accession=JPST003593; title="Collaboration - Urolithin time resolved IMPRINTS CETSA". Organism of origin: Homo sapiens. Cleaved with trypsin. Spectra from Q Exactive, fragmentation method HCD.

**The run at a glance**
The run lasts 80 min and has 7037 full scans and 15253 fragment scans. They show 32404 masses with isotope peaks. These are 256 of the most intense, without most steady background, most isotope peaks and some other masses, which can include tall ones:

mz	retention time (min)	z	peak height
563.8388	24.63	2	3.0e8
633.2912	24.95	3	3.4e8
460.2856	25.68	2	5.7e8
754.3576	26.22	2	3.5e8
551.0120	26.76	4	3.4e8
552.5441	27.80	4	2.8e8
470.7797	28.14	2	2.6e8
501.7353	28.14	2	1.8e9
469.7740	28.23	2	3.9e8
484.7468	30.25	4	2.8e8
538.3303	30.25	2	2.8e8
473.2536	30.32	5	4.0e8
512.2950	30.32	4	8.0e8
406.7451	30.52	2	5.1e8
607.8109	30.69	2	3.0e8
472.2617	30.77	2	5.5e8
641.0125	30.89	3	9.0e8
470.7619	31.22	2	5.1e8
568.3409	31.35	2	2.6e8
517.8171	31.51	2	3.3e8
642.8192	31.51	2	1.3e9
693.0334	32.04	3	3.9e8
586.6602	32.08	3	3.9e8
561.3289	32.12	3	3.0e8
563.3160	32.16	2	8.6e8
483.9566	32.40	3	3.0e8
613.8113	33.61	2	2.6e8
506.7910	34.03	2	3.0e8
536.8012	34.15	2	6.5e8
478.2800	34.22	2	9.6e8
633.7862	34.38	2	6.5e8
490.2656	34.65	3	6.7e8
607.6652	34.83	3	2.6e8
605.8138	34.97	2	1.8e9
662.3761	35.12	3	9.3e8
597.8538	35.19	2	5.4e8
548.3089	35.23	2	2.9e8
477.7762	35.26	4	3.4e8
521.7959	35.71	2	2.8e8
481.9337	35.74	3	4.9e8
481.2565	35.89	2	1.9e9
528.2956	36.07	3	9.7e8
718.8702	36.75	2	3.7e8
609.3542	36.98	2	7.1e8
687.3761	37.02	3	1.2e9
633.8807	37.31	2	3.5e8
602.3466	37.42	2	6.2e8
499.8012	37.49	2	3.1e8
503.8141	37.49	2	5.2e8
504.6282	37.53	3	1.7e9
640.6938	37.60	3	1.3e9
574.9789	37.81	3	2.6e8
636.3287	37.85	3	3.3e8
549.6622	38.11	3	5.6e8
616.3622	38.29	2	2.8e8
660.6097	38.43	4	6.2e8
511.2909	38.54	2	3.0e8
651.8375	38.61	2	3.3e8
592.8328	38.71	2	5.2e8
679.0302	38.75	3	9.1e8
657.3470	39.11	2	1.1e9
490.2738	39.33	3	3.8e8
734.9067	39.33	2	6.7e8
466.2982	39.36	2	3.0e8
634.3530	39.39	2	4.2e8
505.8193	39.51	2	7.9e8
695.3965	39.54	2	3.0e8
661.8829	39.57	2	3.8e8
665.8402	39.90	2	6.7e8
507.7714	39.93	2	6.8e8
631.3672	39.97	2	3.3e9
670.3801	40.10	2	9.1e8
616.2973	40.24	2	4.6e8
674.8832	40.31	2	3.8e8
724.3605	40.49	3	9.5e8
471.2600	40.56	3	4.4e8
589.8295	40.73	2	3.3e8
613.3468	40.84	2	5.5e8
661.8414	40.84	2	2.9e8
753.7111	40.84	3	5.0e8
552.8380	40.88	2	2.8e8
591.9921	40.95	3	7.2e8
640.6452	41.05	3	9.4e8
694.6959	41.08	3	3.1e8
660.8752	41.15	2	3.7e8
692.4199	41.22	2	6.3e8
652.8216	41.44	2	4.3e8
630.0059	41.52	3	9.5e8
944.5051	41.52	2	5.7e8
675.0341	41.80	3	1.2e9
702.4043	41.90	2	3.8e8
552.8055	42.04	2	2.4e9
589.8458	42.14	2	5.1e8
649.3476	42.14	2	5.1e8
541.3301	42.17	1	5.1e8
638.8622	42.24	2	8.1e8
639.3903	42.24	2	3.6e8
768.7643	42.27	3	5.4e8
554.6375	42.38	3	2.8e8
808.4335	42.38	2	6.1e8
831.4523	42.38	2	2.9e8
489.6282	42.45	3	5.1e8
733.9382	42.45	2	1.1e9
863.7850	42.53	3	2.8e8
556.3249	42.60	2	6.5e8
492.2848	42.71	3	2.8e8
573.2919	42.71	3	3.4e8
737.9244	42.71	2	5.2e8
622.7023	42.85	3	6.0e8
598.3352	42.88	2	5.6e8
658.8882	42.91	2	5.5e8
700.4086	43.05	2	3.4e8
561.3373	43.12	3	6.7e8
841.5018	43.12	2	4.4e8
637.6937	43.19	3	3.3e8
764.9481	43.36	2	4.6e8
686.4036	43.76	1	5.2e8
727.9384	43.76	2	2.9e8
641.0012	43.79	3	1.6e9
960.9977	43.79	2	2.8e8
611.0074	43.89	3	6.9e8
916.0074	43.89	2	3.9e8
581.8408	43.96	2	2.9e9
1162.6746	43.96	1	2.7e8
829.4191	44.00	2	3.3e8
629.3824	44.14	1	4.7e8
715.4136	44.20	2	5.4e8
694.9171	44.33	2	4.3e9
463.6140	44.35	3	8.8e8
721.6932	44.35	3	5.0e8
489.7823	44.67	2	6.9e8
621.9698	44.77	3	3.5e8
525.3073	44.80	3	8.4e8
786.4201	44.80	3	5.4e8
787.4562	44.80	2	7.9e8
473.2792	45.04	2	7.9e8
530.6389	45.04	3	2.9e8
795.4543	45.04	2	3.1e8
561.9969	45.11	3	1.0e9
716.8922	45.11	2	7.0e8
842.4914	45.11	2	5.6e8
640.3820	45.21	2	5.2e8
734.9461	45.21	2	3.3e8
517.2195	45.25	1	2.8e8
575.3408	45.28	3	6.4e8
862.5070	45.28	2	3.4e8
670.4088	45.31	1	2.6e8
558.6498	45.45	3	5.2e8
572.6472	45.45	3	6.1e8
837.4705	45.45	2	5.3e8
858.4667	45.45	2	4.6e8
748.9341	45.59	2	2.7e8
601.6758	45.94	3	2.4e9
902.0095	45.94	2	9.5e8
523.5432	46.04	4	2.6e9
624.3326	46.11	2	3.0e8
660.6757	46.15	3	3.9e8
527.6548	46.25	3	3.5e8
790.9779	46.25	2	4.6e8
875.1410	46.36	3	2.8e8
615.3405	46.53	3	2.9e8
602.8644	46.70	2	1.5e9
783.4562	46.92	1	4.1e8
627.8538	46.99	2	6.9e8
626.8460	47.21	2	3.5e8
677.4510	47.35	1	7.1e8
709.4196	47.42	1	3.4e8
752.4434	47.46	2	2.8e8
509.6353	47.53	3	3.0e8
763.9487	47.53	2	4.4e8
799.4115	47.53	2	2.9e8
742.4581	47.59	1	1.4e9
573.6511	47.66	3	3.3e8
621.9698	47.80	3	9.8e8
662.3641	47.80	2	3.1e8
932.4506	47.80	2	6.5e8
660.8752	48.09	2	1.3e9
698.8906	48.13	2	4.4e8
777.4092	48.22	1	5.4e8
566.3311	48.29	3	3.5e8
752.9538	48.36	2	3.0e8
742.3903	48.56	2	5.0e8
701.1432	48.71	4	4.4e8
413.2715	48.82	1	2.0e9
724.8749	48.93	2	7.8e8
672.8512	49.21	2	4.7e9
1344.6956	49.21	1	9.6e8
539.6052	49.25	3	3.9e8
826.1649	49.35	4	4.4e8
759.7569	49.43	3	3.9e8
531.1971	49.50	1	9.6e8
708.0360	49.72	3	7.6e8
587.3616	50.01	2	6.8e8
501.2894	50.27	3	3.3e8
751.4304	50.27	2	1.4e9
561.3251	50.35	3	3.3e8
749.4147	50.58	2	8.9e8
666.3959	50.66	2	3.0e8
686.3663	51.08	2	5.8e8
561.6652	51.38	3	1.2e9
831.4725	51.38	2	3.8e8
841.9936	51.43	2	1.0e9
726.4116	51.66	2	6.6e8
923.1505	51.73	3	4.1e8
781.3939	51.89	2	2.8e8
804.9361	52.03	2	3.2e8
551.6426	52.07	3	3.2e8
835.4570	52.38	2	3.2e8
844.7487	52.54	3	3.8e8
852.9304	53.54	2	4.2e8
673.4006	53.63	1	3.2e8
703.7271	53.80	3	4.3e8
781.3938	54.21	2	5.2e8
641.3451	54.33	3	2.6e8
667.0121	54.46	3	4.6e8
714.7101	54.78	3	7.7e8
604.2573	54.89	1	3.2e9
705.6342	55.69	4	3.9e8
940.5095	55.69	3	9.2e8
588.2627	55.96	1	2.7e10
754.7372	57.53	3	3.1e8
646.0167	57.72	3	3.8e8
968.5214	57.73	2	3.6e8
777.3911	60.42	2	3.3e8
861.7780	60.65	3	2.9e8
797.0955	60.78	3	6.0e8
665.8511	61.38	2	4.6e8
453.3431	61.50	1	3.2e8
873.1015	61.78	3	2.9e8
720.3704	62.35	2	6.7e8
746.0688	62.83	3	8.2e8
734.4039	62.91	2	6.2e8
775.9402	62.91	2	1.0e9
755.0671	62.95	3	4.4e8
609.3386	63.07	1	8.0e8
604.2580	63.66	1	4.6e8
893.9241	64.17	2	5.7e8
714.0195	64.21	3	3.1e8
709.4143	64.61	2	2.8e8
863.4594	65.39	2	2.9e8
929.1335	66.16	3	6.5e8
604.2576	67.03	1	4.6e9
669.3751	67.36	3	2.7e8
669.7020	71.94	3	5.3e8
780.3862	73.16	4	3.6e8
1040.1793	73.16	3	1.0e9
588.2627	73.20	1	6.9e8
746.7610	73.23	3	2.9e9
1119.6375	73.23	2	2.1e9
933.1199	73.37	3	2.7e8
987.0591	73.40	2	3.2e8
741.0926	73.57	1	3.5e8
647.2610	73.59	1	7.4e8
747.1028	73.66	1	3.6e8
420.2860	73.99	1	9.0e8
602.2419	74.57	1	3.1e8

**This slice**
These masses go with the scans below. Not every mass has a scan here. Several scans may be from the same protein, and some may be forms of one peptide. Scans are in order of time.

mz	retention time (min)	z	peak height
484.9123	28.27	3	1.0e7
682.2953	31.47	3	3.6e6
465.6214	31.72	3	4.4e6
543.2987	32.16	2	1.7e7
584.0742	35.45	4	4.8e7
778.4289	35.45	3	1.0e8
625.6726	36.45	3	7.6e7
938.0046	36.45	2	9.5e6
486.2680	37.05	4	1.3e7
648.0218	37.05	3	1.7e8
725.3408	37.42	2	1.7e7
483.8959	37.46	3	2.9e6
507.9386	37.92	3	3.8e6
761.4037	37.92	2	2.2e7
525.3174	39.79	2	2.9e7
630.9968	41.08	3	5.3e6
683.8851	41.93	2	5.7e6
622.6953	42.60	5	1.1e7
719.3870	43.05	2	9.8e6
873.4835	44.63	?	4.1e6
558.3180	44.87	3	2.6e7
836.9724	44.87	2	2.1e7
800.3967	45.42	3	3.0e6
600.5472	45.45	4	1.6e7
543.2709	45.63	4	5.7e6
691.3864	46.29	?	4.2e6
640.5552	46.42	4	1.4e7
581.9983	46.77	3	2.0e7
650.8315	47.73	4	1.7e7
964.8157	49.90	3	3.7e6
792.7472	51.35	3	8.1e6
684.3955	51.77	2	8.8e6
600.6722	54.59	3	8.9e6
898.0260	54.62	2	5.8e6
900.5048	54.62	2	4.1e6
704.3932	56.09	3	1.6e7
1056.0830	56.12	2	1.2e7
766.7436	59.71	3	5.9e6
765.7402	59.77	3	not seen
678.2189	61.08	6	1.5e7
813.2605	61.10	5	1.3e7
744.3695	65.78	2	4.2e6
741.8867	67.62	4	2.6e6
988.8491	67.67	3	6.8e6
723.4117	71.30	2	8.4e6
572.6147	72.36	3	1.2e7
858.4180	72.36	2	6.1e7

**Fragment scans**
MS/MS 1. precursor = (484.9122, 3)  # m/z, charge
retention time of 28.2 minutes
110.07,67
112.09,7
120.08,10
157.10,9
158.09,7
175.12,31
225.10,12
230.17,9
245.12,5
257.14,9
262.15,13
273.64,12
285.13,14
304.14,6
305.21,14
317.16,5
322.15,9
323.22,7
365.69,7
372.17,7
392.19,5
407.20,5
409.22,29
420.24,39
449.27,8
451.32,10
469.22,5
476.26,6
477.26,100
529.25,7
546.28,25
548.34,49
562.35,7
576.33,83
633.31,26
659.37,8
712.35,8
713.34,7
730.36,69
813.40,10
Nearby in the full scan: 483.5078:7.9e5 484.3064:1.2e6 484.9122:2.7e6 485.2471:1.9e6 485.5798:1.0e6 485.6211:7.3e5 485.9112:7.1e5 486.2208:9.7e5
Rank 1: (tmtpro)-N(deam)GVM(ox)PSHFSR
Confidence: very strong, 99%
From: Small ribosomal subunit protein eS19 (RPS19, P39019)
Peak assignments:
175.12,y1
262.15,y2
409.22,y3
546.28,y4
273.64,y4++
633.31,y5
317.16,y5++
730.36,y6
365.69,y6++
420.24,b1
477.26,b2
576.33,b3
158.09,y1-NH3
245.12,y2-NH3
392.19,y3-NH3
529.25,y4-NH3
712.35,y6-H2O
713.34,y6-NH3
813.40,y7-CH4SO
659.37,b4-CH4SO
449.27,a2
548.34,a3
157.10,int GV
225.10,int SH
257.14,int HF-CO
285.13,int HF
304.14,int PSH-H2O
322.15,int PSH
372.17,int SHF
469.22,int PSHF
110.07,Imm-H
112.09,Imm-R-NH3
120.08,Imm-F
305.21,whole tag

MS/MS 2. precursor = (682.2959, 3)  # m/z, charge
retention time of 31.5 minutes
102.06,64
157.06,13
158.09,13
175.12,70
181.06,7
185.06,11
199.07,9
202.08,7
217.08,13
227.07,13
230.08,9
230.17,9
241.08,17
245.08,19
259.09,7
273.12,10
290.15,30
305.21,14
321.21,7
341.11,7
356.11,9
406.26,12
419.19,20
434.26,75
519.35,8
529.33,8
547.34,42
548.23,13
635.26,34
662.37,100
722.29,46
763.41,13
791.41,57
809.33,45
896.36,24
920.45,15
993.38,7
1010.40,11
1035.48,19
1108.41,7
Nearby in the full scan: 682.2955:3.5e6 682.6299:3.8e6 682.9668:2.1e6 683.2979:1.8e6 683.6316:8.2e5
Rank 1: (tmtpro)-ELDEEDNSSSSEEDR
Confidence: very strong, 99%
From: Formin-binding protein 4 (FNBP4, Q8N3X1)
Peak assignments:
175.12,y1
290.15,y2
419.19,y3
548.23,y4
635.26,y5
722.29,y6
809.33,y7
896.36,y8
1010.40,y9
434.26,b1
547.34,b2
662.37,b3
791.41,b4
920.45,b5
1035.48,b6
158.09,y1-NH3
273.12,y2-NH3
993.38,y9-NH3
1108.41,y10-NH3
529.33,b2-H2O
406.26,a1
519.35,a2
763.41,a4
199.07,int SE-H2O
202.08,int NS
217.08,int SE
227.07,int DE-H2O
230.08,int DN
241.08,int EE-H2O
245.08,int DE
259.09,int EE
102.06,Imm-E
305.21,whole tag

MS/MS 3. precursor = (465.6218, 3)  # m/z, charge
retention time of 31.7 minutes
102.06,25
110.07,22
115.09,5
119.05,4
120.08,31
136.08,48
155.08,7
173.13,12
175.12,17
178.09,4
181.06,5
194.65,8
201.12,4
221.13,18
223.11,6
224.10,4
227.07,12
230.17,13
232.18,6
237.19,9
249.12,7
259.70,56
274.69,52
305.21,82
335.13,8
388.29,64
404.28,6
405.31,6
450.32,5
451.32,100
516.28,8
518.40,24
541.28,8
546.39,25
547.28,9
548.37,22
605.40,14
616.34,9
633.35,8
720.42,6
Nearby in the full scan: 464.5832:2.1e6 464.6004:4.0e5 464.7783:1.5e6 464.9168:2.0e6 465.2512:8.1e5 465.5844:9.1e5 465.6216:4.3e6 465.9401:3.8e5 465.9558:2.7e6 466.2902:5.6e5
Rank 1: K(tmtpro)LEDGPK(tmtpro)
Confidence: moderate, 80%
Lower-ranked matches: (tmtpro)-KLEDGPK(tmtpro) - very weak, 5%
From: Elongation factor 1-alpha 1 (EEF1A1, P68104) (or a close relative)
Peak assignments, assuming the first:
451.32,y1
548.37,y2
274.69,y2++
605.40,y3
720.42,y4
546.39,b2
405.31,a1
518.40,a2
102.06,Imm-E
305.21,whole tag

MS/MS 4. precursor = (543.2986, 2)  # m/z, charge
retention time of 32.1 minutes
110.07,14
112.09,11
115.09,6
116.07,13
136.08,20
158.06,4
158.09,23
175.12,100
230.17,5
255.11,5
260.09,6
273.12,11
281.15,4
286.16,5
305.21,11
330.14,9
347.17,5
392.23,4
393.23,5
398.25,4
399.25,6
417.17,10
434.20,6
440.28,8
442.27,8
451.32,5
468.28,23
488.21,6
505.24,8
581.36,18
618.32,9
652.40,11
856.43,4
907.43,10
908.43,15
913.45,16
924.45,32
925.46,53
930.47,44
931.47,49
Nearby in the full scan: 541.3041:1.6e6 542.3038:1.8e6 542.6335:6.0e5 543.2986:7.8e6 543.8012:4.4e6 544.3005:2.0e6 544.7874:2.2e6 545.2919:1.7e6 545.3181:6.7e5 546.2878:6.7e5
Rank 1: (tmtpro)-YLASGDR
Confidence: very strong, 99%
From: U3 small nucleolar RNA-interacting protein 2 (RRP9, O43818)
Peak assignments:
175.12,y1
347.17,y3
434.20,y4
505.24,y5
618.32,y6
468.28,b1
581.36,b2
652.40,b3
158.09,y1-NH3
273.12,y2-NH3
330.14,y3-NH3
417.17,y4-NH3
488.21,y5-NH3
440.28,a1
260.09,int SGD
112.09,Imm-R-NH3
136.08,Imm-Y
305.21,whole tag

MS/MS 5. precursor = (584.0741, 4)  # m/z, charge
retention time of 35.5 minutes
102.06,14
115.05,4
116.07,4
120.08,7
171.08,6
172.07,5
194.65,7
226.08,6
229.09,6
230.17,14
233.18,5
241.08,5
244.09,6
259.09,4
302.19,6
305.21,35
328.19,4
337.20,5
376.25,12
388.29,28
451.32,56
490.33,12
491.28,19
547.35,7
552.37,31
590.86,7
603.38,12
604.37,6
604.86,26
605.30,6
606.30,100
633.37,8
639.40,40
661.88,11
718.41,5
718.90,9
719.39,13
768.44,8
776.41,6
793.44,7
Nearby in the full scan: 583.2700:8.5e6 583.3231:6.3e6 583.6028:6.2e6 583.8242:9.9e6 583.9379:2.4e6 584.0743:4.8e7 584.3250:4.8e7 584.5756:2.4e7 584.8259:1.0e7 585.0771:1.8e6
Rank 1: (tmtpro)-ADDLGK(tmtpro)GGNEESTK(tmtpro)
Confidence: very strong, 99%
From: Superoxide dismutase [Cu-Zn] (SOD1, P00441)
Peak assignments:
451.32,y1
552.37,y2
639.40,y3
768.44,y4
376.25,b1
491.28,b2
606.30,b3
719.39,b4
776.41,b5
604.86,b6++
633.37,b7++
661.88,b8++
718.90,b9++
115.05,int GG
172.07,int GN
226.08,int NE-H2O
229.09,int GGN
241.08,int EE-H2O
244.09,int NE
259.09,int EE
490.33,int GK(tmtpro)
547.35,int GK(tmtpro)G
604.37,int GK(tmtpro)GG
102.06,Imm-E
305.21,whole tag

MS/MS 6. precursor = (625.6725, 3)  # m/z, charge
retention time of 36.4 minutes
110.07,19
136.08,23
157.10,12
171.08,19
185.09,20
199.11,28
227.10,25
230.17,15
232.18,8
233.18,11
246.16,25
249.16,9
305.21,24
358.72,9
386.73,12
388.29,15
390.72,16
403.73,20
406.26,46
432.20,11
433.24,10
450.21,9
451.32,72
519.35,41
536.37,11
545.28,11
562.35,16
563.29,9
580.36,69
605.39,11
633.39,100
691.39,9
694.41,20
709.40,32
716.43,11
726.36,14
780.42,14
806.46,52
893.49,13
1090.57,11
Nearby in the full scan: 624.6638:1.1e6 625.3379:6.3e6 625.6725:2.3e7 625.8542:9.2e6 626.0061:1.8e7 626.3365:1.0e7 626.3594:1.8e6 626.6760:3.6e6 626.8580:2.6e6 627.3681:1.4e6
Rank 1: (tmtpro)-TLNM(ox)TTSPEEK(tmtpro)
Confidence: very strong, 99%
From: GMP synthase [glutamine-hydrolyzing] (GMPS, P49915)
Peak assignments:
451.32,y1
580.36,y2
709.40,y3
806.46,y4
403.73,y4++
893.49,y5
406.26,b1
519.35,b2
633.39,b3
780.42,b4
562.35,y2-H2O
691.39,y3-H2O
716.43,b4-CH4SO
605.39,a3
157.10,int SP-CO
185.09,int SP
199.11,int PE-CO
227.10,int PE
305.21,whole tag

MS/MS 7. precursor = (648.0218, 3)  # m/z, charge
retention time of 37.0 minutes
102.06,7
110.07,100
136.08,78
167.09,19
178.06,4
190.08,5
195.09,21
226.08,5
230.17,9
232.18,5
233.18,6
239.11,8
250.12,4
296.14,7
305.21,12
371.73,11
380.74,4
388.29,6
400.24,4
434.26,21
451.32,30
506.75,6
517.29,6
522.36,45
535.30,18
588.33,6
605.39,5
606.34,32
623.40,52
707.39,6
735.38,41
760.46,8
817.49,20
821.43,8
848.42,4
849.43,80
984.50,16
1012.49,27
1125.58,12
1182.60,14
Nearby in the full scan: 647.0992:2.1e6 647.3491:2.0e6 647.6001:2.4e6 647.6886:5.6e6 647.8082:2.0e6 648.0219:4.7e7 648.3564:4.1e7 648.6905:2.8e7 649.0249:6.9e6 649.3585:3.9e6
Rank 1: (tmtpro)-ETAENYLGHTAK(tmtpro)
Confidence: very strong, 99%
From: Stress-70 protein, mitochondrial (HSPA9, P38646)
Peak assignments:
451.32,y1
522.36,y2
623.40,y3
760.46,y4
380.74,y4++
817.49,y5
434.26,b1
535.30,b2
606.34,b3
735.38,b4
849.43,b5
1012.49,b6
1125.58,b7
1182.60,b8
605.39,y3-H2O
371.73,y4-H2O++
400.24,y5-H2O++
517.29,b2-H2O
588.33,b3-H2O
707.39,a4
821.43,a5
984.50,a6
167.09,int GH-CO
195.09,int GH
239.11,int HT
296.14,int GHT
102.06,Imm-E
110.07,Imm-H
136.08,Imm-Y
305.21,whole tag

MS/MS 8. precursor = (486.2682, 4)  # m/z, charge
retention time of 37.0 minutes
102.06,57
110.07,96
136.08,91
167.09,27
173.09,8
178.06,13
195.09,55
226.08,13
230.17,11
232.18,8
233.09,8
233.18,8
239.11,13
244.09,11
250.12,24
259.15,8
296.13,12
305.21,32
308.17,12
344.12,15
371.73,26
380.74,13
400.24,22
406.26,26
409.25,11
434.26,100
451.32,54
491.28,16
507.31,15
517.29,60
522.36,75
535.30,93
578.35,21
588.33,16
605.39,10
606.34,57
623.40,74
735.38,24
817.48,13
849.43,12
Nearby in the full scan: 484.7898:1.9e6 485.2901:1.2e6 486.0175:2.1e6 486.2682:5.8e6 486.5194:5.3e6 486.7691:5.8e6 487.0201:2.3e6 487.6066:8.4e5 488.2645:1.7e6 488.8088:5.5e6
The same neutral mass as scan 7, at another charge and at about the same time. The peaks in common include scan 7's b3, b4, b5, y1, y2, y3, y4++ and y5.
Rank 1: (tmtpro)-ETAENYLGHTAK(tmtpro)
Confidence: very strong, 99%
From: Stress-70 protein, mitochondrial (HSPA9, P38646)
Peak assignments:
451.32,y1
522.36,y2
623.40,y3
380.74,y4++
817.48,y5
409.25,y5++
434.26,b1
535.30,b2
606.34,b3
735.38,b4
849.43,b5
605.39,y3-H2O
371.73,y4-H2O++
400.24,y5-H2O++
517.29,b2-H2O
588.33,b3-H2O
406.26,a1
507.31,a2
578.35,a3
167.09,int GH-CO
173.09,int TA
195.09,int GH
226.08,int EN-H2O
239.11,int HT
244.09,int EN
296.13,int GHT
308.17,int LGH
102.06,Imm-E
110.07,Imm-H
136.08,Imm-Y
305.21,whole tag

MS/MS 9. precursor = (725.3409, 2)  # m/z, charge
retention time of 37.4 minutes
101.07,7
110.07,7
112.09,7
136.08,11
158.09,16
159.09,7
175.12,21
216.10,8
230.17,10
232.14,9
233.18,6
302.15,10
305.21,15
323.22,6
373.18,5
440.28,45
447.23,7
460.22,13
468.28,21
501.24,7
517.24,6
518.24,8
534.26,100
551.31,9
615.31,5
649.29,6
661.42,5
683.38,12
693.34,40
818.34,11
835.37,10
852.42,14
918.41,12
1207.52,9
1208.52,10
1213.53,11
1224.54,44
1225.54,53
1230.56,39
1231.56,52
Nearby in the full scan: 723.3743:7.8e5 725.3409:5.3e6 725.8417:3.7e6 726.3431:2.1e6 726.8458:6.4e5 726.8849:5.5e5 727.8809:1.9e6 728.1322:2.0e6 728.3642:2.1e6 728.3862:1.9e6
Rank 1: (tmtpro)-YM(ox)WDSQSGR
Confidence: very strong, 99%
From: mRNA turnover protein 4 homolog (MRTO4, Q9UKD2)
Peak assignments:
175.12,y1
232.14,y2
447.23,y4
534.26,y5
649.29,y6
835.37,y7
468.28,b1
615.31,b2
158.09,y1-NH3
302.15,y3-NH3
517.24,y5-NH3
818.34,y7-NH3
918.41,y8-CH4SO
551.31,b2-CH4SO
852.42,b4-CH4SO
440.28,a1
693.34,parent-CH4SO++
216.10,int SQ
101.07,Imm-Q
112.09,Imm-R-NH3
136.08,Imm-Y
159.09,Imm-W
305.21,whole tag

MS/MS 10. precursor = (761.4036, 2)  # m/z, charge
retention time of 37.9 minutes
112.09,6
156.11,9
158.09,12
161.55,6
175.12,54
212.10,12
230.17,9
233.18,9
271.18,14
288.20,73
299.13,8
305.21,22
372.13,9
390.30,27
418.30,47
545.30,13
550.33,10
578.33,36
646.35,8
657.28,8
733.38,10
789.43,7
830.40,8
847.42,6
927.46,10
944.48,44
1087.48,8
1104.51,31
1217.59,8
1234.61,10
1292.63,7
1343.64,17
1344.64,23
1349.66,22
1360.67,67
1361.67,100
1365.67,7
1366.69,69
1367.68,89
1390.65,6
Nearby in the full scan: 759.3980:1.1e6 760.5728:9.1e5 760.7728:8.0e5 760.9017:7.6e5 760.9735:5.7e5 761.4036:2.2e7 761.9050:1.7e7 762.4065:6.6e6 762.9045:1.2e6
Rank 1: (tmtpro)-LC(cam)PNSTGAEIR
Confidence: very strong, 99%
From: 26S proteasome regulatory subunit 7 (PSMC2, P35998)
Peak assignments:
175.12,y1
288.20,y2
545.30,y5
646.35,y6
733.38,y7
847.42,y8
944.48,y9
1104.51,y10
418.30,b1
578.33,b2
789.43,b4
1234.61,b9
158.09,y1-NH3
271.18,y2-NH3
830.40,y8-NH3
927.46,y9-NH3
1087.48,y10-NH3
1217.59,b9-NH3
390.30,a1
550.33,a2
212.10,int PN
299.13,int PNS
372.13,int C(cam)PN
112.09,Imm-R-NH3
305.21,whole tag

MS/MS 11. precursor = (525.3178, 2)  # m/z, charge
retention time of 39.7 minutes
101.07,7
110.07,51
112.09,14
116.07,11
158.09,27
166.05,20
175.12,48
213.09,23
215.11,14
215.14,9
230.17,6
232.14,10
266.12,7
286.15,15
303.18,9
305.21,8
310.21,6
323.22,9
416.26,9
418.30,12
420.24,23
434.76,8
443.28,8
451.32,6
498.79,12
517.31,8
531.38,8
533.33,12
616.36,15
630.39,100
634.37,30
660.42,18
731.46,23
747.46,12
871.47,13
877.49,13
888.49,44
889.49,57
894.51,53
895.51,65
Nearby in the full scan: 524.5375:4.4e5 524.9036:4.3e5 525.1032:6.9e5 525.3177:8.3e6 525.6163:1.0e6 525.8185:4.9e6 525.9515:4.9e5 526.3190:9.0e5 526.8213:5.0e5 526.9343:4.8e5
Rank 1: (tmtpro)-DLTLAGR
Confidence: very strong, 99%
From: Aspartyl aminopeptidase (DNPEP, Q9ULA0)
Peak assignments:
175.12,y1
232.14,y2
303.18,y3
416.26,y4
517.31,y5
630.39,y6
420.24,b1
533.33,b2
634.37,b3
747.46,b4
158.09,y1-NH3
215.11,y2-NH3
286.15,y3-NH3
616.36,b3-H2O
112.09,Imm-R-NH3
305.21,whole tag

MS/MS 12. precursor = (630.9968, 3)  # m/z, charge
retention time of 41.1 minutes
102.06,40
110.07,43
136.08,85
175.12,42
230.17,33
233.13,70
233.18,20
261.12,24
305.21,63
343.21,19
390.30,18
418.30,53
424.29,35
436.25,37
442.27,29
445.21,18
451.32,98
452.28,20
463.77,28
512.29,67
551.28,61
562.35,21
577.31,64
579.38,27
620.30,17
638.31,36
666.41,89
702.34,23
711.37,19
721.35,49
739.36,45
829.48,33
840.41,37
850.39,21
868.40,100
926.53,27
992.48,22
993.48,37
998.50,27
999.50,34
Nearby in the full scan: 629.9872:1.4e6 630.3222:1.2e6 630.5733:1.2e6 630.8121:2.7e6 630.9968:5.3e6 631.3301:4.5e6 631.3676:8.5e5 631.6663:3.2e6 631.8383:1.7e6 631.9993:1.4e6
Rank 1: (tmtpro)-MDSTEPPYSQK(tmtpro)
Confidence: very strong, 99%
From: Elongation factor 1-alpha 1 (EEF1A1, P68104) (or a close relative)
Peak assignments:
451.32,y1
579.38,y2
666.41,y3
829.48,y4
926.53,y5
463.77,y5++
512.29,y6++
436.25,b1
551.28,b2
638.31,b3
739.36,b4
868.40,b5
562.35,y2-NH3
620.30,b3-H2O
721.35,b4-H2O
850.39,b5-H2O
711.37,a4
840.41,a5
233.13,int PY-CO
261.12,int PY
445.21,int PPYS
102.06,Imm-E
136.08,Imm-Y
305.21,whole tag

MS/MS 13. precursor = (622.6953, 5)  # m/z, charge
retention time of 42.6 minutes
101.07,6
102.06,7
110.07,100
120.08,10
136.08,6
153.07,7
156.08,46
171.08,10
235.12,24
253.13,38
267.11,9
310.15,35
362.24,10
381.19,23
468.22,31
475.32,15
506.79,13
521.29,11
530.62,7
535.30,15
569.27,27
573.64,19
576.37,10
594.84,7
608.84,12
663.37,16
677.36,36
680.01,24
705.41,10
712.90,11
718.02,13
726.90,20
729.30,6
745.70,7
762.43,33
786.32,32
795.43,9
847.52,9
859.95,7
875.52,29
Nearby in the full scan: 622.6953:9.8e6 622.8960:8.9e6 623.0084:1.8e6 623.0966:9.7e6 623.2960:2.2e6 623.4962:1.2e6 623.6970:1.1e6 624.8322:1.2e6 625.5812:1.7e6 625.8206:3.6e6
Rank 1: (tmtpro)-GLTEGLHGFHVHEFGDNTAGC(cam)TSAGPH
Confidence: very strong, 99%
From: Superoxide dismutase [Cu-Zn] (SOD1, P00441)
Peak assignments:
156.08,y1
253.13,y2
310.15,y3
381.19,y4
468.22,y5
569.27,y6
729.30,y7
786.32,y8
362.24,b1
475.32,b2
576.37,b3
705.41,b4
762.43,b5
875.52,b6
506.79,b7++
535.30,b8++
608.84,b9++
677.36,b10++
726.90,b11++
795.43,b12++
530.62,b12+++
859.95,b13++
573.64,b13+++
680.01,b16+++
718.02,b17+++
235.12,y2-H2O
847.52,a6
267.11,int HE
102.06,Imm-E
110.07,Imm-H
120.08,Imm-F

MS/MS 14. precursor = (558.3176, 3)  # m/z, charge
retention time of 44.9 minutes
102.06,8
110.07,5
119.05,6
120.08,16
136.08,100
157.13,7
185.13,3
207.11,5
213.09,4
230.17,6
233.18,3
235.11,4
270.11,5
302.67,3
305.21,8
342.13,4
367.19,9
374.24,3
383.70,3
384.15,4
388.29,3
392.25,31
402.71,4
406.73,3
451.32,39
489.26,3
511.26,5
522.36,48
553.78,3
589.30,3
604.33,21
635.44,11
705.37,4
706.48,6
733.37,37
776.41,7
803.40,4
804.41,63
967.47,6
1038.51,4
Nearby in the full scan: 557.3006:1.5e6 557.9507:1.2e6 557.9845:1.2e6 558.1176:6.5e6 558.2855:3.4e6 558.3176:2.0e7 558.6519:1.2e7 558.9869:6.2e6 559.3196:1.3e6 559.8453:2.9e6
Rank 1: (tmtpro)-SPDEAYAIAK(tmtpro)
Confidence: very strong, 99%
From: Succinate--CoA ligase [ADP-forming] subunit beta, mitochondrial (SUCLA2, Q9P2R7)
Peak assignments:
451.32,y1
522.36,y2
635.44,y3
706.48,y4
392.25,b1
604.33,b3
733.37,b4
804.41,b5
967.47,b6
1038.51,b7
705.37,a4
776.41,a5
157.13,int AI-CO
185.13,int AI
207.11,int AY-CO
213.09,int PD
235.11,int AY
342.13,int PDE
102.06,Imm-E
136.08,Imm-Y
305.21,whole tag

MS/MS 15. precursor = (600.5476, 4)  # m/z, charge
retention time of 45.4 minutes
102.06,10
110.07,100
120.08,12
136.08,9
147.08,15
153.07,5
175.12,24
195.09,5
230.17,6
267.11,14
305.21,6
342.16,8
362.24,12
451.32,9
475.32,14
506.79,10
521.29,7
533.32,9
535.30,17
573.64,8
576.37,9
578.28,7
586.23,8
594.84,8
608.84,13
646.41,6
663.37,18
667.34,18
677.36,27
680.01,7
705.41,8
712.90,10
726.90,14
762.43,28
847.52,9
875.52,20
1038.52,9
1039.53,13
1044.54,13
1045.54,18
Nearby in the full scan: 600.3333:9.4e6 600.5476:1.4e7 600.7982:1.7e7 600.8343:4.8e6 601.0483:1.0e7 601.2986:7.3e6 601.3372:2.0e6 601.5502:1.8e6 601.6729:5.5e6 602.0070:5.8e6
Against scan 13, the neutral mass is about 710.28 Da lighter. Shared peaks include that scan's b6, b7++, b8++, b9++, b10++, b11++, b13+++ and b16+++.
Rank 1: (tmtpro)-GLTEGLHGFHVHEFGDNTAG
Confidence: very strong, 99%
From: Superoxide dismutase [Cu-Zn] (SOD1, P00441)
Peak assignments:
147.08,y2
362.24,b1
475.32,b2
576.37,b3
705.41,b4
762.43,b5
875.52,b6
506.79,b7++
535.30,b8++
608.84,b9++
677.36,b10++
726.90,b11++
573.64,b13+++
680.01,b16+++
847.52,a6
195.09,int HG
267.11,int HE
342.16,int HGF
102.06,Imm-E
110.07,Imm-H
120.08,Imm-F
305.21,whole tag

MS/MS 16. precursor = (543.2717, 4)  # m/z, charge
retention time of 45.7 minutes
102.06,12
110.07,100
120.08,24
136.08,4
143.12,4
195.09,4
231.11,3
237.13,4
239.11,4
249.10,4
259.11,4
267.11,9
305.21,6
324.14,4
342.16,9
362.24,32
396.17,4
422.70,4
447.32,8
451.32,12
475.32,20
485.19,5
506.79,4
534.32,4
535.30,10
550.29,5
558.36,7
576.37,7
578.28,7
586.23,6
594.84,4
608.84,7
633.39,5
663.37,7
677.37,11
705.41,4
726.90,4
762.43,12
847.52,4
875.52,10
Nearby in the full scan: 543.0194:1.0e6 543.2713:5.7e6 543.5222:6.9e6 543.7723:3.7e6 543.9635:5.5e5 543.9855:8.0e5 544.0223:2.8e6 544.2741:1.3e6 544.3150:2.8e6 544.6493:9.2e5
Against scan 15, the neutral mass is about 229.10 Da lighter. The peaks in common include that scan's b4, b5, b6, b7++, b8++, b9++, b10++ and b11++.
Rank 1: (tmtpro)-GLTEGLHGFHVHEFGDN
Confidence: very strong, 99%
From: Superoxide dismutase [Cu-Zn] (SOD1, P00441)
Peak assignments:
362.24,b1
475.32,b2
576.37,b3
705.41,b4
762.43,b5
875.52,b6
506.79,b7++
535.30,b8++
608.84,b9++
677.37,b10++
726.90,b11++
558.36,b3-H2O
447.32,a2
847.52,a6
195.09,int HG
237.13,int HV
239.11,int HE-CO
249.10,int HE-H2O
267.11,int HE
342.16,int HGF
102.06,Imm-E
110.07,Imm-H
120.08,Imm-F
305.21,whole tag

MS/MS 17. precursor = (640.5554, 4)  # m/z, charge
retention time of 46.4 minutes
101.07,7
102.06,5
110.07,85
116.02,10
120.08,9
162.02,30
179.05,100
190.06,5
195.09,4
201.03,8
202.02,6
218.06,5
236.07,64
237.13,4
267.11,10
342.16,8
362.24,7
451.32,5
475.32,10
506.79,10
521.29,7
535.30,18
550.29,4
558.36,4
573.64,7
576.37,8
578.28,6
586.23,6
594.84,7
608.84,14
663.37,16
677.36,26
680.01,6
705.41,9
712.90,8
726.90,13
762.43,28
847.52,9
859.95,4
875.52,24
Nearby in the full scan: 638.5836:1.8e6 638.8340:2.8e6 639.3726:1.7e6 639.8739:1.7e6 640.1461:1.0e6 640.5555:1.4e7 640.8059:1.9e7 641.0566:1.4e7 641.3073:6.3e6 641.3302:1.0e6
Relative to scan 15, the neutral mass is about 160.03 Da heavier. Recurring here: that scan's b6, b7++, b8++, b9++, b10++, b11++, b13+++ and b16+++.
Rank 1: (tmtpro)-GLTEGLHGFHVHEFGDNTAGC(cam)
Confidence: very strong, 99%
From: Superoxide dismutase [Cu-Zn] (SOD1, P00441)
Peak assignments:
179.05,y1
236.07,y2
362.24,b1
475.32,b2
576.37,b3
705.41,b4
762.43,b5
875.52,b6
506.79,b7++
535.30,b8++
608.84,b9++
677.36,b10++
726.90,b11++
859.95,b13++
573.64,b13+++
680.01,b16+++
218.06,y2-H2O
558.36,b3-H2O
847.52,a6
195.09,int HG
237.13,int HV
267.11,int HE
342.16,int HGF
102.06,Imm-E
110.07,Imm-H
120.08,Imm-F

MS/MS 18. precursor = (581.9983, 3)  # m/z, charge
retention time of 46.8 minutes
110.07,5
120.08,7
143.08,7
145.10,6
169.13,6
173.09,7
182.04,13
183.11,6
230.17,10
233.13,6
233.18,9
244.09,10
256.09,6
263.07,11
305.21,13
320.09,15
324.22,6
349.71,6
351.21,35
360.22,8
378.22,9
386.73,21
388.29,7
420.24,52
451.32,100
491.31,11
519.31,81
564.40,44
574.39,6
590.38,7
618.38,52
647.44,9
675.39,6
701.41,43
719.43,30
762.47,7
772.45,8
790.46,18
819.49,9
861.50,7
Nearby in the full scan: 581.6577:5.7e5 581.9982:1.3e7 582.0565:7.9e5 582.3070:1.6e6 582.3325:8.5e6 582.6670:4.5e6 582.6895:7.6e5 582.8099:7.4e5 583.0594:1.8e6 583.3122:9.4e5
Rank 1: (tmtpro)-DVVTAAGDM(ox)LK(tmtpro)
Confidence: very strong, 99%
From: Prosaposin (PSAP, P07602)
Peak assignments:
451.32,y1
564.40,y2
420.24,b1
519.31,b2
618.38,b3
719.43,b4
790.46,b5
861.50,b6
647.44,y3-CH4SO
819.49,y5-CH4SO
701.41,b4-H2O
772.45,b5-H2O
491.31,a2
590.38,a3
762.47,a5
143.08,int AA
145.10,int TA-CO
173.09,int TA
244.09,int AGD
263.07,int DM(ox)
320.09,int GDM(ox)
305.21,whole tag

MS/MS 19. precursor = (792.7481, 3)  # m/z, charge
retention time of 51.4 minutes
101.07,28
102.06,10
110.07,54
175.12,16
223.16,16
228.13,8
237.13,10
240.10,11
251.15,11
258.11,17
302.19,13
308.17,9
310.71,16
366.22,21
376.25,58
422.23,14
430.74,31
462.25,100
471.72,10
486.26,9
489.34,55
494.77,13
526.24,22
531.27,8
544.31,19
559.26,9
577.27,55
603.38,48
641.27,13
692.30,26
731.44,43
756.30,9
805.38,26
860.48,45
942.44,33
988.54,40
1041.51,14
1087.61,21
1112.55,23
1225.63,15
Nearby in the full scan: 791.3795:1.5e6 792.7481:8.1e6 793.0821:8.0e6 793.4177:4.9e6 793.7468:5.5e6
Rank 1: (tmtpro)-ALNQEQVIAVHIDN(deam)GFM(ox)R
Confidence: very strong, 99%
From: GMP synthase [glutamine-hydrolyzing] (GMPS, P49915)
Peak assignments:
175.12,y1
526.24,y4
641.27,y5
756.30,y6
376.25,b1
489.34,b2
603.38,b3
731.44,b4
860.48,b5
988.54,b6
1087.61,b7
462.25,y4-CH4SO
577.27,y5-CH4SO
692.30,y6-CH4SO
805.38,y7-CH4SO
942.44,y8-CH4SO
1041.51,y9-CH4SO
1112.55,y10-CH4SO
1225.63,y11-CH4SO
223.16,int HI-CO
228.13,int LN
237.13,int VH
240.10,int QE-H2O
251.15,int HI
258.11,int QE
308.17,int AVH
101.07,Imm-Q
102.06,Imm-E
110.07,Imm-H

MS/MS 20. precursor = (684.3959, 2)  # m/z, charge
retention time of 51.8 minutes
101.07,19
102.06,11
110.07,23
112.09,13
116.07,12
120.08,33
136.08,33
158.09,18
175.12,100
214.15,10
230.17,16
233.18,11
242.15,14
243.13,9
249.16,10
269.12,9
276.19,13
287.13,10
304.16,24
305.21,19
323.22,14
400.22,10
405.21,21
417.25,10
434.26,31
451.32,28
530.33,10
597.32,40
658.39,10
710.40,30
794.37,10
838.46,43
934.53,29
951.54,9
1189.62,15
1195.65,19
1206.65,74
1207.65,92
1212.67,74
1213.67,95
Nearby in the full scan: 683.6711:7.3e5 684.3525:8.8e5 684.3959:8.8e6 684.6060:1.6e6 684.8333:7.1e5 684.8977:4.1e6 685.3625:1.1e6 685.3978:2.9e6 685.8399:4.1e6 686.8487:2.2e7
Rank 1: (tmtpro)-EYIQILER
Confidence: very strong, 99%
From: Nuclear pore complex protein Nup98-Nup96 (NUP98, P52948)
Peak assignments:
175.12,y1
304.16,y2
417.25,y3
530.33,y4
658.39,y5
934.53,y7
434.26,b1
597.32,b2
710.40,b3
838.46,b4
951.54,b5
158.09,y1-NH3
287.13,y2-NH3
400.22,y3-NH3
405.21,int YIQ
101.07,Imm-Q
102.06,Imm-E
112.09,Imm-R-NH3
136.08,Imm-Y
305.21,whole tag

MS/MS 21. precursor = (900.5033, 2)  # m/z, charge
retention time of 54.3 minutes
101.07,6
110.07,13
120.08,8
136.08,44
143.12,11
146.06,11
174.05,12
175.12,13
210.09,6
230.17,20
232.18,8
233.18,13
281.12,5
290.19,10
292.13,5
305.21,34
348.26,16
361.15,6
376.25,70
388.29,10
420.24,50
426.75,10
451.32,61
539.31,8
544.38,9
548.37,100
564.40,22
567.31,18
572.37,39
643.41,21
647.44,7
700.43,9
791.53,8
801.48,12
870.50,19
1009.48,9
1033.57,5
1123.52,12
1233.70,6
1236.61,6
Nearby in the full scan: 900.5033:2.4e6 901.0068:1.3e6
Rank 1: (tmtpro)-DFPETN(deam)NILK(tmtpro)
Confidence: strong, 95%
From: GMP synthase [glutamine-hydrolyzing] (GMPS, P49915)
Peak assignments:
451.32,y1
564.40,y2
791.53,y4
1233.70,y8
420.24,b1
567.31,b2
1009.48,b6
1123.52,b7
1236.61,b8
539.31,a2
120.08,Imm-F
305.21,whole tag

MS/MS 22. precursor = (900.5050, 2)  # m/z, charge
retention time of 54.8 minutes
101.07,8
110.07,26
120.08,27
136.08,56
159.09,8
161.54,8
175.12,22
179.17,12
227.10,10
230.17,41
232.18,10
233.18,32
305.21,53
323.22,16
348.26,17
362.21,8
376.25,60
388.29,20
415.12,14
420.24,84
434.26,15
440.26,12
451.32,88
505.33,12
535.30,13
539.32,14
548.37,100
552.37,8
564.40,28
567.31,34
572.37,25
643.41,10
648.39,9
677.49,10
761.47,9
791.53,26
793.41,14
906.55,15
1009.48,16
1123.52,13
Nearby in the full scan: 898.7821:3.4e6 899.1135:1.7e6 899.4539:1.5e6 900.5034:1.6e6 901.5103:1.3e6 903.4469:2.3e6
Same precursor as scan 21. The peaks in common include scan 21's b1, b2, b6, b7, y1, y2 and y4.
Rank 1: (tmtpro)-DFPETN(deam)NILK(tmtpro)
Confidence: very strong, 99%
From: GMP synthase [glutamine-hydrolyzing] (GMPS, P49915)
Peak assignments:
451.32,y1
564.40,y2
677.49,y3
791.53,y4
906.55,y5
420.24,b1
567.31,b2
793.41,b4
1009.48,b6
1123.52,b7
539.32,a2
120.08,Imm-F
305.21,whole tag

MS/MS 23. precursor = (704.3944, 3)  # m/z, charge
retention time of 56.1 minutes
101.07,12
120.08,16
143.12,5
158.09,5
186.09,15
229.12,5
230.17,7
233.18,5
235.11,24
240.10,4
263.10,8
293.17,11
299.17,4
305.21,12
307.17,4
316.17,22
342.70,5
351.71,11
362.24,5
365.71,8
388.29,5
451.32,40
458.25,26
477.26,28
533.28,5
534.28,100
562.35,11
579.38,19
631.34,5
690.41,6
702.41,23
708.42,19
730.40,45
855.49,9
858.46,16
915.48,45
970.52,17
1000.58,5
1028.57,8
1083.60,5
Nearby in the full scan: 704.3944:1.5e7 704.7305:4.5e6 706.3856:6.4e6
Rank 1: (tmtpro)-GDGPVQGIIN(deam)FEQK(tmtpro)
Confidence: very strong, 99%
From: Superoxide dismutase [Cu-Zn] (SOD1, P00441)
Peak assignments:
451.32,y1
579.38,y2
708.42,y3
855.49,y4
970.52,y5
1083.60,y6
362.24,b1
477.26,b2
534.28,b3
631.34,b4
730.40,b5
858.46,b6
915.48,b7
1028.57,b8
562.35,y2-NH3
690.41,y3-H2O
702.41,a5
1000.58,a8
158.09,int QG-CO
186.09,int QG
229.12,int IN(deam)
235.11,int N(deam)F-CO
263.10,int N(deam)F
299.17,int QGI
101.07,Imm-Q
120.08,Imm-F
305.21,whole tag

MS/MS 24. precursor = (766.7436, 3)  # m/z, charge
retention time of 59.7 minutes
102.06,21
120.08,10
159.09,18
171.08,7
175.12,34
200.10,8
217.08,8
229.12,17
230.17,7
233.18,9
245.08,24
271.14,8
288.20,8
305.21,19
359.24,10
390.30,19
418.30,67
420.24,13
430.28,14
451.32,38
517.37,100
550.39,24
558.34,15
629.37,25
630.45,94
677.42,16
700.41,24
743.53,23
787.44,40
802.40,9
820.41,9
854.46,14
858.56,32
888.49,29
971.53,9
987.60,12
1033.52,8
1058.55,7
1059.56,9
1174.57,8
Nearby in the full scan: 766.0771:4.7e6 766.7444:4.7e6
Rank 1: (tmtpro)-IVILDEADSM(ox)TSAAQAALR with an M+3 precursor
Confidence: very strong, 99%
From: Replication factor C subunit 4 (RFC4, P35249)
Peak assignments:
175.12,y1
288.20,y2
359.24,y3
430.28,y4
558.34,y5
629.37,y6
700.41,y7
787.44,y8
888.49,y9
418.30,b1
517.37,b2
630.45,b3
743.53,b4
858.56,b5
987.60,b6
971.53,y10-CH4SO
390.30,a1
200.10,int AQ
217.08,int DE-CO
229.12,int LD
245.08,int DE
271.14,int AAQ
102.06,Imm-E
305.21,whole tag

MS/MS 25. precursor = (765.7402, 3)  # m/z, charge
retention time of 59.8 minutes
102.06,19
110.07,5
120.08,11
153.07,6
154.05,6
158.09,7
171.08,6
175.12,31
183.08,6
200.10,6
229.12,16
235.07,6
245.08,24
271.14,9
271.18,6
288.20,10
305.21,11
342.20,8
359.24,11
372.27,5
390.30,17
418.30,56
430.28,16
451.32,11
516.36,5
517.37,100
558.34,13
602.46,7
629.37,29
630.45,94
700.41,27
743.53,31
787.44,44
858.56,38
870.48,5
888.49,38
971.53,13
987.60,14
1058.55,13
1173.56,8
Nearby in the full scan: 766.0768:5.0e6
Rank 1: (tmtpro)-IVILDEADSM(ox)TSAAQAALR
Confidence: very strong, 99%
From: Replication factor C subunit 4 (RFC4, P35249)
Peak assignments:
175.12,y1
288.20,y2
359.24,y3
430.28,y4
558.34,y5
629.37,y6
700.41,y7
787.44,y8
888.49,y9
418.30,b1
517.37,b2
630.45,b3
743.53,b4
858.56,b5
987.60,b6
158.09,y1-NH3
271.18,y2-NH3
870.48,y9-H2O
971.53,y10-CH4SO
1058.55,y11-CH4SO
390.30,a1
602.46,a3
200.10,int AQ
229.12,int LD
235.07,int SM(ox)
245.08,int DE
271.14,int AAQ
342.20,int ILD
102.06,Imm-E
305.21,whole tag

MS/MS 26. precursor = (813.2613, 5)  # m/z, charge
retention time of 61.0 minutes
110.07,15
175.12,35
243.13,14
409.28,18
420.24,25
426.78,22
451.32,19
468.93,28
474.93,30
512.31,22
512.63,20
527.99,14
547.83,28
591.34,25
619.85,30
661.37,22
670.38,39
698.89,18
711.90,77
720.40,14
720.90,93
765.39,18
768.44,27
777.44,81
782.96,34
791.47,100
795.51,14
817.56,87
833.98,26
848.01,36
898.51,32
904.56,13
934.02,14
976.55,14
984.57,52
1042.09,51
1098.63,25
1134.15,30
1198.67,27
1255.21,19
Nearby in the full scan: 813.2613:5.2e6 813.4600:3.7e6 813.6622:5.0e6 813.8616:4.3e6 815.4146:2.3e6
Rank 1: (tmtpro)-K(tmtpro)DGNASGTTLLEALDC(cam)ILPPTRPTDK(tmtpro)PLR
Confidence: very strong, 99%
From: Elongation factor 1-alpha 1 (EEF1A1, P68104) (or a close relative)
Peak assignments:
175.12,y1
817.56,y4
409.28,y4++
791.47,y11++
527.99,y11+++
848.01,y12++
904.56,y13++
984.57,y14++
1042.09,y15++
1098.63,y16++
1134.15,y17++
1198.67,y18++
1255.21,y19++
426.78,b2++
512.31,b4++
547.83,b5++
591.34,b6++
619.85,b7++
670.38,b8++
720.90,b9++
777.44,b10++
833.98,b11++
898.51,b12++
934.02,b13++
782.96,y11-NH3++
661.37,b8-H2O++
711.90,b9-H2O++
768.44,b10-H2O++
243.13,int LE

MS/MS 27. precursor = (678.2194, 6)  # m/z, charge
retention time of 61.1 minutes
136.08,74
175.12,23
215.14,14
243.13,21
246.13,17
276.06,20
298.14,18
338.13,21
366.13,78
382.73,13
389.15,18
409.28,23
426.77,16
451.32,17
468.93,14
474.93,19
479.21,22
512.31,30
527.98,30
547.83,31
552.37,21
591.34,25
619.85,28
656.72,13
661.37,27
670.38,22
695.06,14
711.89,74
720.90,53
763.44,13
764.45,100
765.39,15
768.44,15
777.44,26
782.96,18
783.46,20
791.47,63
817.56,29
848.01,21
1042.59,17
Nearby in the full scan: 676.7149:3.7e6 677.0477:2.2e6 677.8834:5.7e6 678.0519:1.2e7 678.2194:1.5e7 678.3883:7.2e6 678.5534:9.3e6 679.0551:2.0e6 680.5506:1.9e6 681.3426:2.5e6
Rank 1: (tmtpro)-K(tmtpro)DGNASGTTLLEALDC(cam)ILPPTRPTDK(tmtpro)PLR with an M+2 precursor
Confidence: very strong, 99%
From: Elongation factor 1-alpha 1 (EEF1A1, P68104) (or a close relative)
Peak assignments:
175.12,y1
817.56,y4
409.28,y4++
791.47,y11++
527.98,y11+++
848.01,y12++
656.72,y14+++
695.06,y15+++
426.77,b2++
512.31,b4++
547.83,b5++
591.34,b6++
619.85,b7++
670.38,b8++
720.90,b9++
777.44,b10++
782.96,y11-NH3++
661.37,b8-H2O++
711.89,b9-H2O++
768.44,b10-H2O++
215.14,int TL
243.13,int LE
276.06,int DC(cam)
389.15,int LDC(cam)
783.46,y11-NH3++ iso1

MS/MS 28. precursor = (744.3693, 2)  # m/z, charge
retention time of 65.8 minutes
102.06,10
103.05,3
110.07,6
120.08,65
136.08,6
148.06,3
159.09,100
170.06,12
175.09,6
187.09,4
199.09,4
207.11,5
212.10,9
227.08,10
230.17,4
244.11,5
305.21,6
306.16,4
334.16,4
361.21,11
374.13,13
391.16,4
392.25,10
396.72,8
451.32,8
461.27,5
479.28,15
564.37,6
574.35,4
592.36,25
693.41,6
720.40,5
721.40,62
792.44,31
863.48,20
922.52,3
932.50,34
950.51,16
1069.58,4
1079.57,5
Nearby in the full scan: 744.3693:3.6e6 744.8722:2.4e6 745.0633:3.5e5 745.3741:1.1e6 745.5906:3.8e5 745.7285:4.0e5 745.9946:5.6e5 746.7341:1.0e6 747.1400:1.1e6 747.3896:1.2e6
Rank 1: (tmtpro)-SSLEAASFWGE
Confidence: very strong, 99%
From: Serine/threonine-protein kinase RIO2 (RIOK2, Q9BVS4)
Peak assignments:
148.06,y1
391.16,y3
392.25,b1
479.28,b2
592.36,b3
721.40,b4
792.44,b5
863.48,b6
950.51,b7
461.27,b2-H2O
574.35,b3-H2O
932.50,b7-H2O
1079.57,b8-H2O
564.37,a3
693.41,a4
922.52,a7
244.11,int WG
306.16,int FW-CO
334.16,int FW
102.06,Imm-E
120.08,Imm-F
159.09,Imm-W
305.21,whole tag

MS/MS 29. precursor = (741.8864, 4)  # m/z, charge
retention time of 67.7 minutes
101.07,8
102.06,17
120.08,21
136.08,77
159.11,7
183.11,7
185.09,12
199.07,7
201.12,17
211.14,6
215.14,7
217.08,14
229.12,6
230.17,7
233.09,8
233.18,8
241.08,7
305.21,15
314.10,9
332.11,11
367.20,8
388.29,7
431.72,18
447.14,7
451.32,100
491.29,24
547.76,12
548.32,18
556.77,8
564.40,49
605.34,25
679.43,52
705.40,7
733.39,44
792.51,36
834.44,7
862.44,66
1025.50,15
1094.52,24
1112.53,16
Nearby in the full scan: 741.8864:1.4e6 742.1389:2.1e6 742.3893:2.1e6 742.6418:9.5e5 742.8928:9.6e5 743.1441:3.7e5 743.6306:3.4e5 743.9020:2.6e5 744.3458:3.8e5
Rank 1: (tmtpro)-WGGQEYSVTTLSEDDTVLDLK(tmtpro)
Confidence: very strong, 99%
From: Ubiquitin-like domain-containing CTD phosphatase 1 (UBLCP1, Q8WVY7)
Peak assignments:
451.32,y1
564.40,y2
679.43,y3
792.51,y4
491.29,b1
548.32,b2
605.34,b3
733.39,b4
862.44,b5
1025.50,b6
1112.53,b7
1094.52,b7-H2O
705.40,a4
834.44,a5
183.11,int VT-H2O
199.07,int SE-H2O
201.12,int VT
215.14,int TL
217.08,int SE
229.12,int LD
314.10,int SED-H2O
332.11,int SED
447.14,int SEDD
101.07,Imm-Q
102.06,Imm-E
136.08,Imm-Y
305.21,whole tag

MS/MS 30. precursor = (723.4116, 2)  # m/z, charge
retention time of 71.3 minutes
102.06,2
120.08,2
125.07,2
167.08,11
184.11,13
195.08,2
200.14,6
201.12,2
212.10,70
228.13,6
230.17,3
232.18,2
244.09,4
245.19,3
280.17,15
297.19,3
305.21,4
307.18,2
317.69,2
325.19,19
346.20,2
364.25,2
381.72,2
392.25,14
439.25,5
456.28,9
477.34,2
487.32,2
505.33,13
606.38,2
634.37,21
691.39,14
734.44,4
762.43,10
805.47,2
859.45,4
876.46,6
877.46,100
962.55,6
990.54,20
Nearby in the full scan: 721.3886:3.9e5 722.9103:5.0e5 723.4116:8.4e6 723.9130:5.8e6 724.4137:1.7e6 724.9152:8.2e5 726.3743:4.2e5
Rank 1: (tmtpro)-SLEGADLPNLL
Confidence: very strong, 99%
From: Replication factor C subunit 4 (RFC4, P35249)
Peak assignments:
245.19,y2
456.28,y4
392.25,b1
505.33,b2
634.37,b3
691.39,b4
762.43,b5
877.46,b6
990.54,b7
439.25,y4-NH3
487.32,b2-H2O
859.45,b6-H2O
364.25,a1
477.34,a2
606.38,a3
734.44,a5
962.55,a7
184.11,int PN-CO
200.14,int NL-CO
212.10,int PN
228.13,int NL
244.09,int GAD
325.19,int LPN
102.06,Imm-E
305.21,whole tag

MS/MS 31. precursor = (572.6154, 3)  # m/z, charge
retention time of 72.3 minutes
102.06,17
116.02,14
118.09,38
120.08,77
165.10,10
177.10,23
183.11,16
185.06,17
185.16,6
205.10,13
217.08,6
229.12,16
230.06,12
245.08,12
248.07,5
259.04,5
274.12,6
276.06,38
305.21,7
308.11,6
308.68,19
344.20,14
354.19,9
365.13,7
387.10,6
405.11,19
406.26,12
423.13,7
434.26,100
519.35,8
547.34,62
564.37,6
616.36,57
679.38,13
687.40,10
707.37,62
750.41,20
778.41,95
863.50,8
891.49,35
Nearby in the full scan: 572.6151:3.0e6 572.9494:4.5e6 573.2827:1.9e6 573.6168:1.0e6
Rank 1: (tmtpro)-EIC(cam)ALVGFC(cam)DEV
Confidence: very strong, 99%
From: Prosaposin (PSAP, P07602)
Peak assignments:
118.09,y1
434.26,b1
547.34,b2
707.37,b3
778.41,b4
891.49,b5
229.12,y2-H2O
406.26,a1
519.35,a2
679.38,a3
750.41,a4
863.50,a5
177.10,int GF-CO
205.10,int GF
217.08,int DE-CO
245.08,int DE
248.07,int C(cam)D-CO
276.06,int C(cam)D
308.11,int FC(cam)
365.13,int GFC(cam)
387.10,int C(cam)DE-H2O
405.11,int C(cam)DE
423.13,int FC(cam)D
102.06,Imm-E
120.08,Imm-F
305.21,whole tag

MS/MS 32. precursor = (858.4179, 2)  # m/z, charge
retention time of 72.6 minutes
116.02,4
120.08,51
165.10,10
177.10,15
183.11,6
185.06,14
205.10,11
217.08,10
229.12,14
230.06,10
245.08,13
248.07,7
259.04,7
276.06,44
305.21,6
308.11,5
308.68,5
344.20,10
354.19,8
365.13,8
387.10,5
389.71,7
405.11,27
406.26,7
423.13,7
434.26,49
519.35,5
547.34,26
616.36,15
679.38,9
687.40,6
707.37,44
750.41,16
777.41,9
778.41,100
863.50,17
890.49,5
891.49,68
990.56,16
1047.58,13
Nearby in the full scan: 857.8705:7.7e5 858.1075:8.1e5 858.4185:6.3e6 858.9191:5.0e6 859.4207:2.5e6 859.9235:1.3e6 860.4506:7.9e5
The same neutral mass as scan 31, in a different charge state and at about the same time. Recurring here: that scan's b1, b2, b3, b4 and b5.
Rank 1: (tmtpro)-EIC(cam)ALVGFC(cam)DEV
Confidence: very strong, 99%
From: Prosaposin (PSAP, P07602)
Peak assignments:
434.26,b1
547.34,b2
707.37,b3
778.41,b4
891.49,b5
990.56,b6
1047.58,b7
229.12,y2-H2O
406.26,a1
519.35,a2
679.38,a3
750.41,a4
863.50,a5
177.10,int GF-CO
205.10,int GF
217.08,int DE-CO
245.08,int DE
248.07,int C(cam)D-CO
276.06,int C(cam)D
308.11,int FC(cam)
365.13,int GFC(cam)
387.10,int C(cam)DE-H2O
405.11,int C(cam)DE
423.13,int FC(cam)D
120.08,Imm-F
305.21,whole tag

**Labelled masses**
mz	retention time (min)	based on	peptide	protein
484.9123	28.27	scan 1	(tmtpro)-N(deam)GVM(ox)PSHFSR	RPS19
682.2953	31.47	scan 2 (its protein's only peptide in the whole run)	(tmtpro)-ELDEEDNSSSSEEDR	FNBP4 (rests on one peptide)
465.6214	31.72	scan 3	K(tmtpro)LEDGPK(tmtpro) (site uncertain)	EEF1A1 (or a close relative)
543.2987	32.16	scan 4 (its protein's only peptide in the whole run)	(tmtpro)-YLASGDR	RRP9 (rests on one peptide)
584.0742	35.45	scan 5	(tmtpro)-ADDLGK(tmtpro)GGNEESTK(tmtpro)	SOD1
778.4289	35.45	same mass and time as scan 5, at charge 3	(tmtpro)-ADDLGK(tmtpro)GGNEESTK(tmtpro)	SOD1
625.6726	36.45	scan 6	(tmtpro)-TLNM(ox)TTSPEEK(tmtpro)	GMPS
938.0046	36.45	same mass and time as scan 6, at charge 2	(tmtpro)-TLNM(ox)TTSPEEK(tmtpro)	GMPS
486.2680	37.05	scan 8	(tmtpro)-ETAENYLGHTAK(tmtpro)	HSPA9
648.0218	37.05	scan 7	(tmtpro)-ETAENYLGHTAK(tmtpro)	HSPA9
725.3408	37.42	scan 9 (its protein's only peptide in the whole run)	(tmtpro)-YM(ox)WDSQSGR	MRTO4 (rests on one peptide)
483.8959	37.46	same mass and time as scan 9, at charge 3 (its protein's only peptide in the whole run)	(tmtpro)-YM(ox)WDSQSGR	MRTO4 (rests on one peptide)
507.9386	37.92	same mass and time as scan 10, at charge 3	(tmtpro)-LC(cam)PNSTGAEIR	PSMC2
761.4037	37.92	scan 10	(tmtpro)-LC(cam)PNSTGAEIR	PSMC2
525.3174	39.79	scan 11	(tmtpro)-DLTLAGR	DNPEP
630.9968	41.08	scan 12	(tmtpro)-MDSTEPPYSQK(tmtpro)	EEF1A1 (or a close relative)
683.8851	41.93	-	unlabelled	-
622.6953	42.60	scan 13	(tmtpro)-GLTEGLHGFHVHEFGDNTAGC(cam)TSAGPH	SOD1
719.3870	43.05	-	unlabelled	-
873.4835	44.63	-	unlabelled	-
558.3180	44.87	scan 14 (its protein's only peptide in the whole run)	(tmtpro)-SPDEAYAIAK(tmtpro)	SUCLA2 (rests on one peptide)
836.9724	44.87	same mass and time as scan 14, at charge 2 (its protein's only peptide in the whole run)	(tmtpro)-SPDEAYAIAK(tmtpro)	SUCLA2 (rests on one peptide)
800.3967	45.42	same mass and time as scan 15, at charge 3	(tmtpro)-GLTEGLHGFHVHEFGDNTAG	SOD1
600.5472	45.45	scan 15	(tmtpro)-GLTEGLHGFHVHEFGDNTAG	SOD1
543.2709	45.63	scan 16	(tmtpro)-GLTEGLHGFHVHEFGDN	SOD1
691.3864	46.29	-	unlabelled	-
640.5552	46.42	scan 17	(tmtpro)-GLTEGLHGFHVHEFGDNTAGC(cam)	SOD1
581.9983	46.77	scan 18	(tmtpro)-DVVTAAGDM(ox)LK(tmtpro)	PSAP
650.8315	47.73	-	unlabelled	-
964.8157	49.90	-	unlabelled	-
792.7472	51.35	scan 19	(tmtpro)-ALNQEQVIAVHIDN(deam)GFM(ox)R	GMPS
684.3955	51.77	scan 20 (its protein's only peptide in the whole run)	(tmtpro)-EYIQILER	NUP98 (rests on one peptide)
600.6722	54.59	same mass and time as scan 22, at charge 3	(tmtpro)-DFPETN(deam)NILK(tmtpro)	GMPS
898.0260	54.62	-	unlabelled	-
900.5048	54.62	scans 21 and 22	(tmtpro)-DFPETN(deam)NILK(tmtpro)	GMPS
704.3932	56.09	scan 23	(tmtpro)-GDGPVQGIIN(deam)FEQK(tmtpro)	SOD1
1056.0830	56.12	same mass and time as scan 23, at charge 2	(tmtpro)-GDGPVQGIIN(deam)FEQK(tmtpro)	SOD1
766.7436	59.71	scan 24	(tmtpro)-IVILDEADSM(ox)TSAAQAALR with an M+3 precursor	RFC4
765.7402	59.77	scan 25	(tmtpro)-IVILDEADSM(ox)TSAAQAALR	RFC4
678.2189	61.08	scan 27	(tmtpro)-K(tmtpro)DGNASGTTLLEALDC(cam)ILPPTRPTDK(tmtpro)PLR with an M+2 precursor	EEF1A1 (or a close relative)
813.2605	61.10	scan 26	(tmtpro)-K(tmtpro)DGNASGTTLLEALDC(cam)ILPPTRPTDK(tmtpro)PLR	EEF1A1 (or a close relative)
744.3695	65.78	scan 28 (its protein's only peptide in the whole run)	(tmtpro)-SSLEAASFWGE	RIOK2 (rests on one peptide)
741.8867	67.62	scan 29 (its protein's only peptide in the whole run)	(tmtpro)-WGGQEYSVTTLSEDDTVLDLK(tmtpro)	UBLCP1 (rests on one peptide)
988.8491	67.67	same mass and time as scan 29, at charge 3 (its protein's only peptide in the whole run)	(tmtpro)-WGGQEYSVTTLSEDDTVLDLK(tmtpro)	UBLCP1 (rests on one peptide)
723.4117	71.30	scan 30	(tmtpro)-SLEGADLPNLL	RFC4
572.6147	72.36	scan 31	(tmtpro)-EIC(cam)ALVGFC(cam)DEV	PSAP
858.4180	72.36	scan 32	(tmtpro)-EIC(cam)ALVGFC(cam)DEV	PSAP

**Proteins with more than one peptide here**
- Scans 3, 12, 26 and 27: 3 peptides of Elongation factor 1-alpha 1 (EEF1A1, P68104). These scans cover residues 155-165, 219-247 and 386-392 of its 462 residues. Each could also come from a close relative.
- Scans 5, 13, 15, 16, 17 and 23: 6 peptides of Superoxide dismutase [Cu-Zn] (SOD1, P00441). These scans cover residues 11-24, 38-64 and 124-137 of its 154 residues.
- Scans 6, 19, 21 and 22: 3 peptides of GMP synthase [glutamine-hydrolyzing] (GMPS, P49915). These scans cover residues 259-276, 326-336 and 458-467 of its 693 residues.
- Scans 18, 31 and 32: 2 peptides of Prosaposin (PSAP, P07602). These scans cover residues 68-78 and 263-274 of its 524 residues.
- Scans 24, 25 and 30: 2 peptides of Replication factor C subunit 4 (RFC4, P35249). These scans cover residues 65-75 and 146-164 of its 363 residues.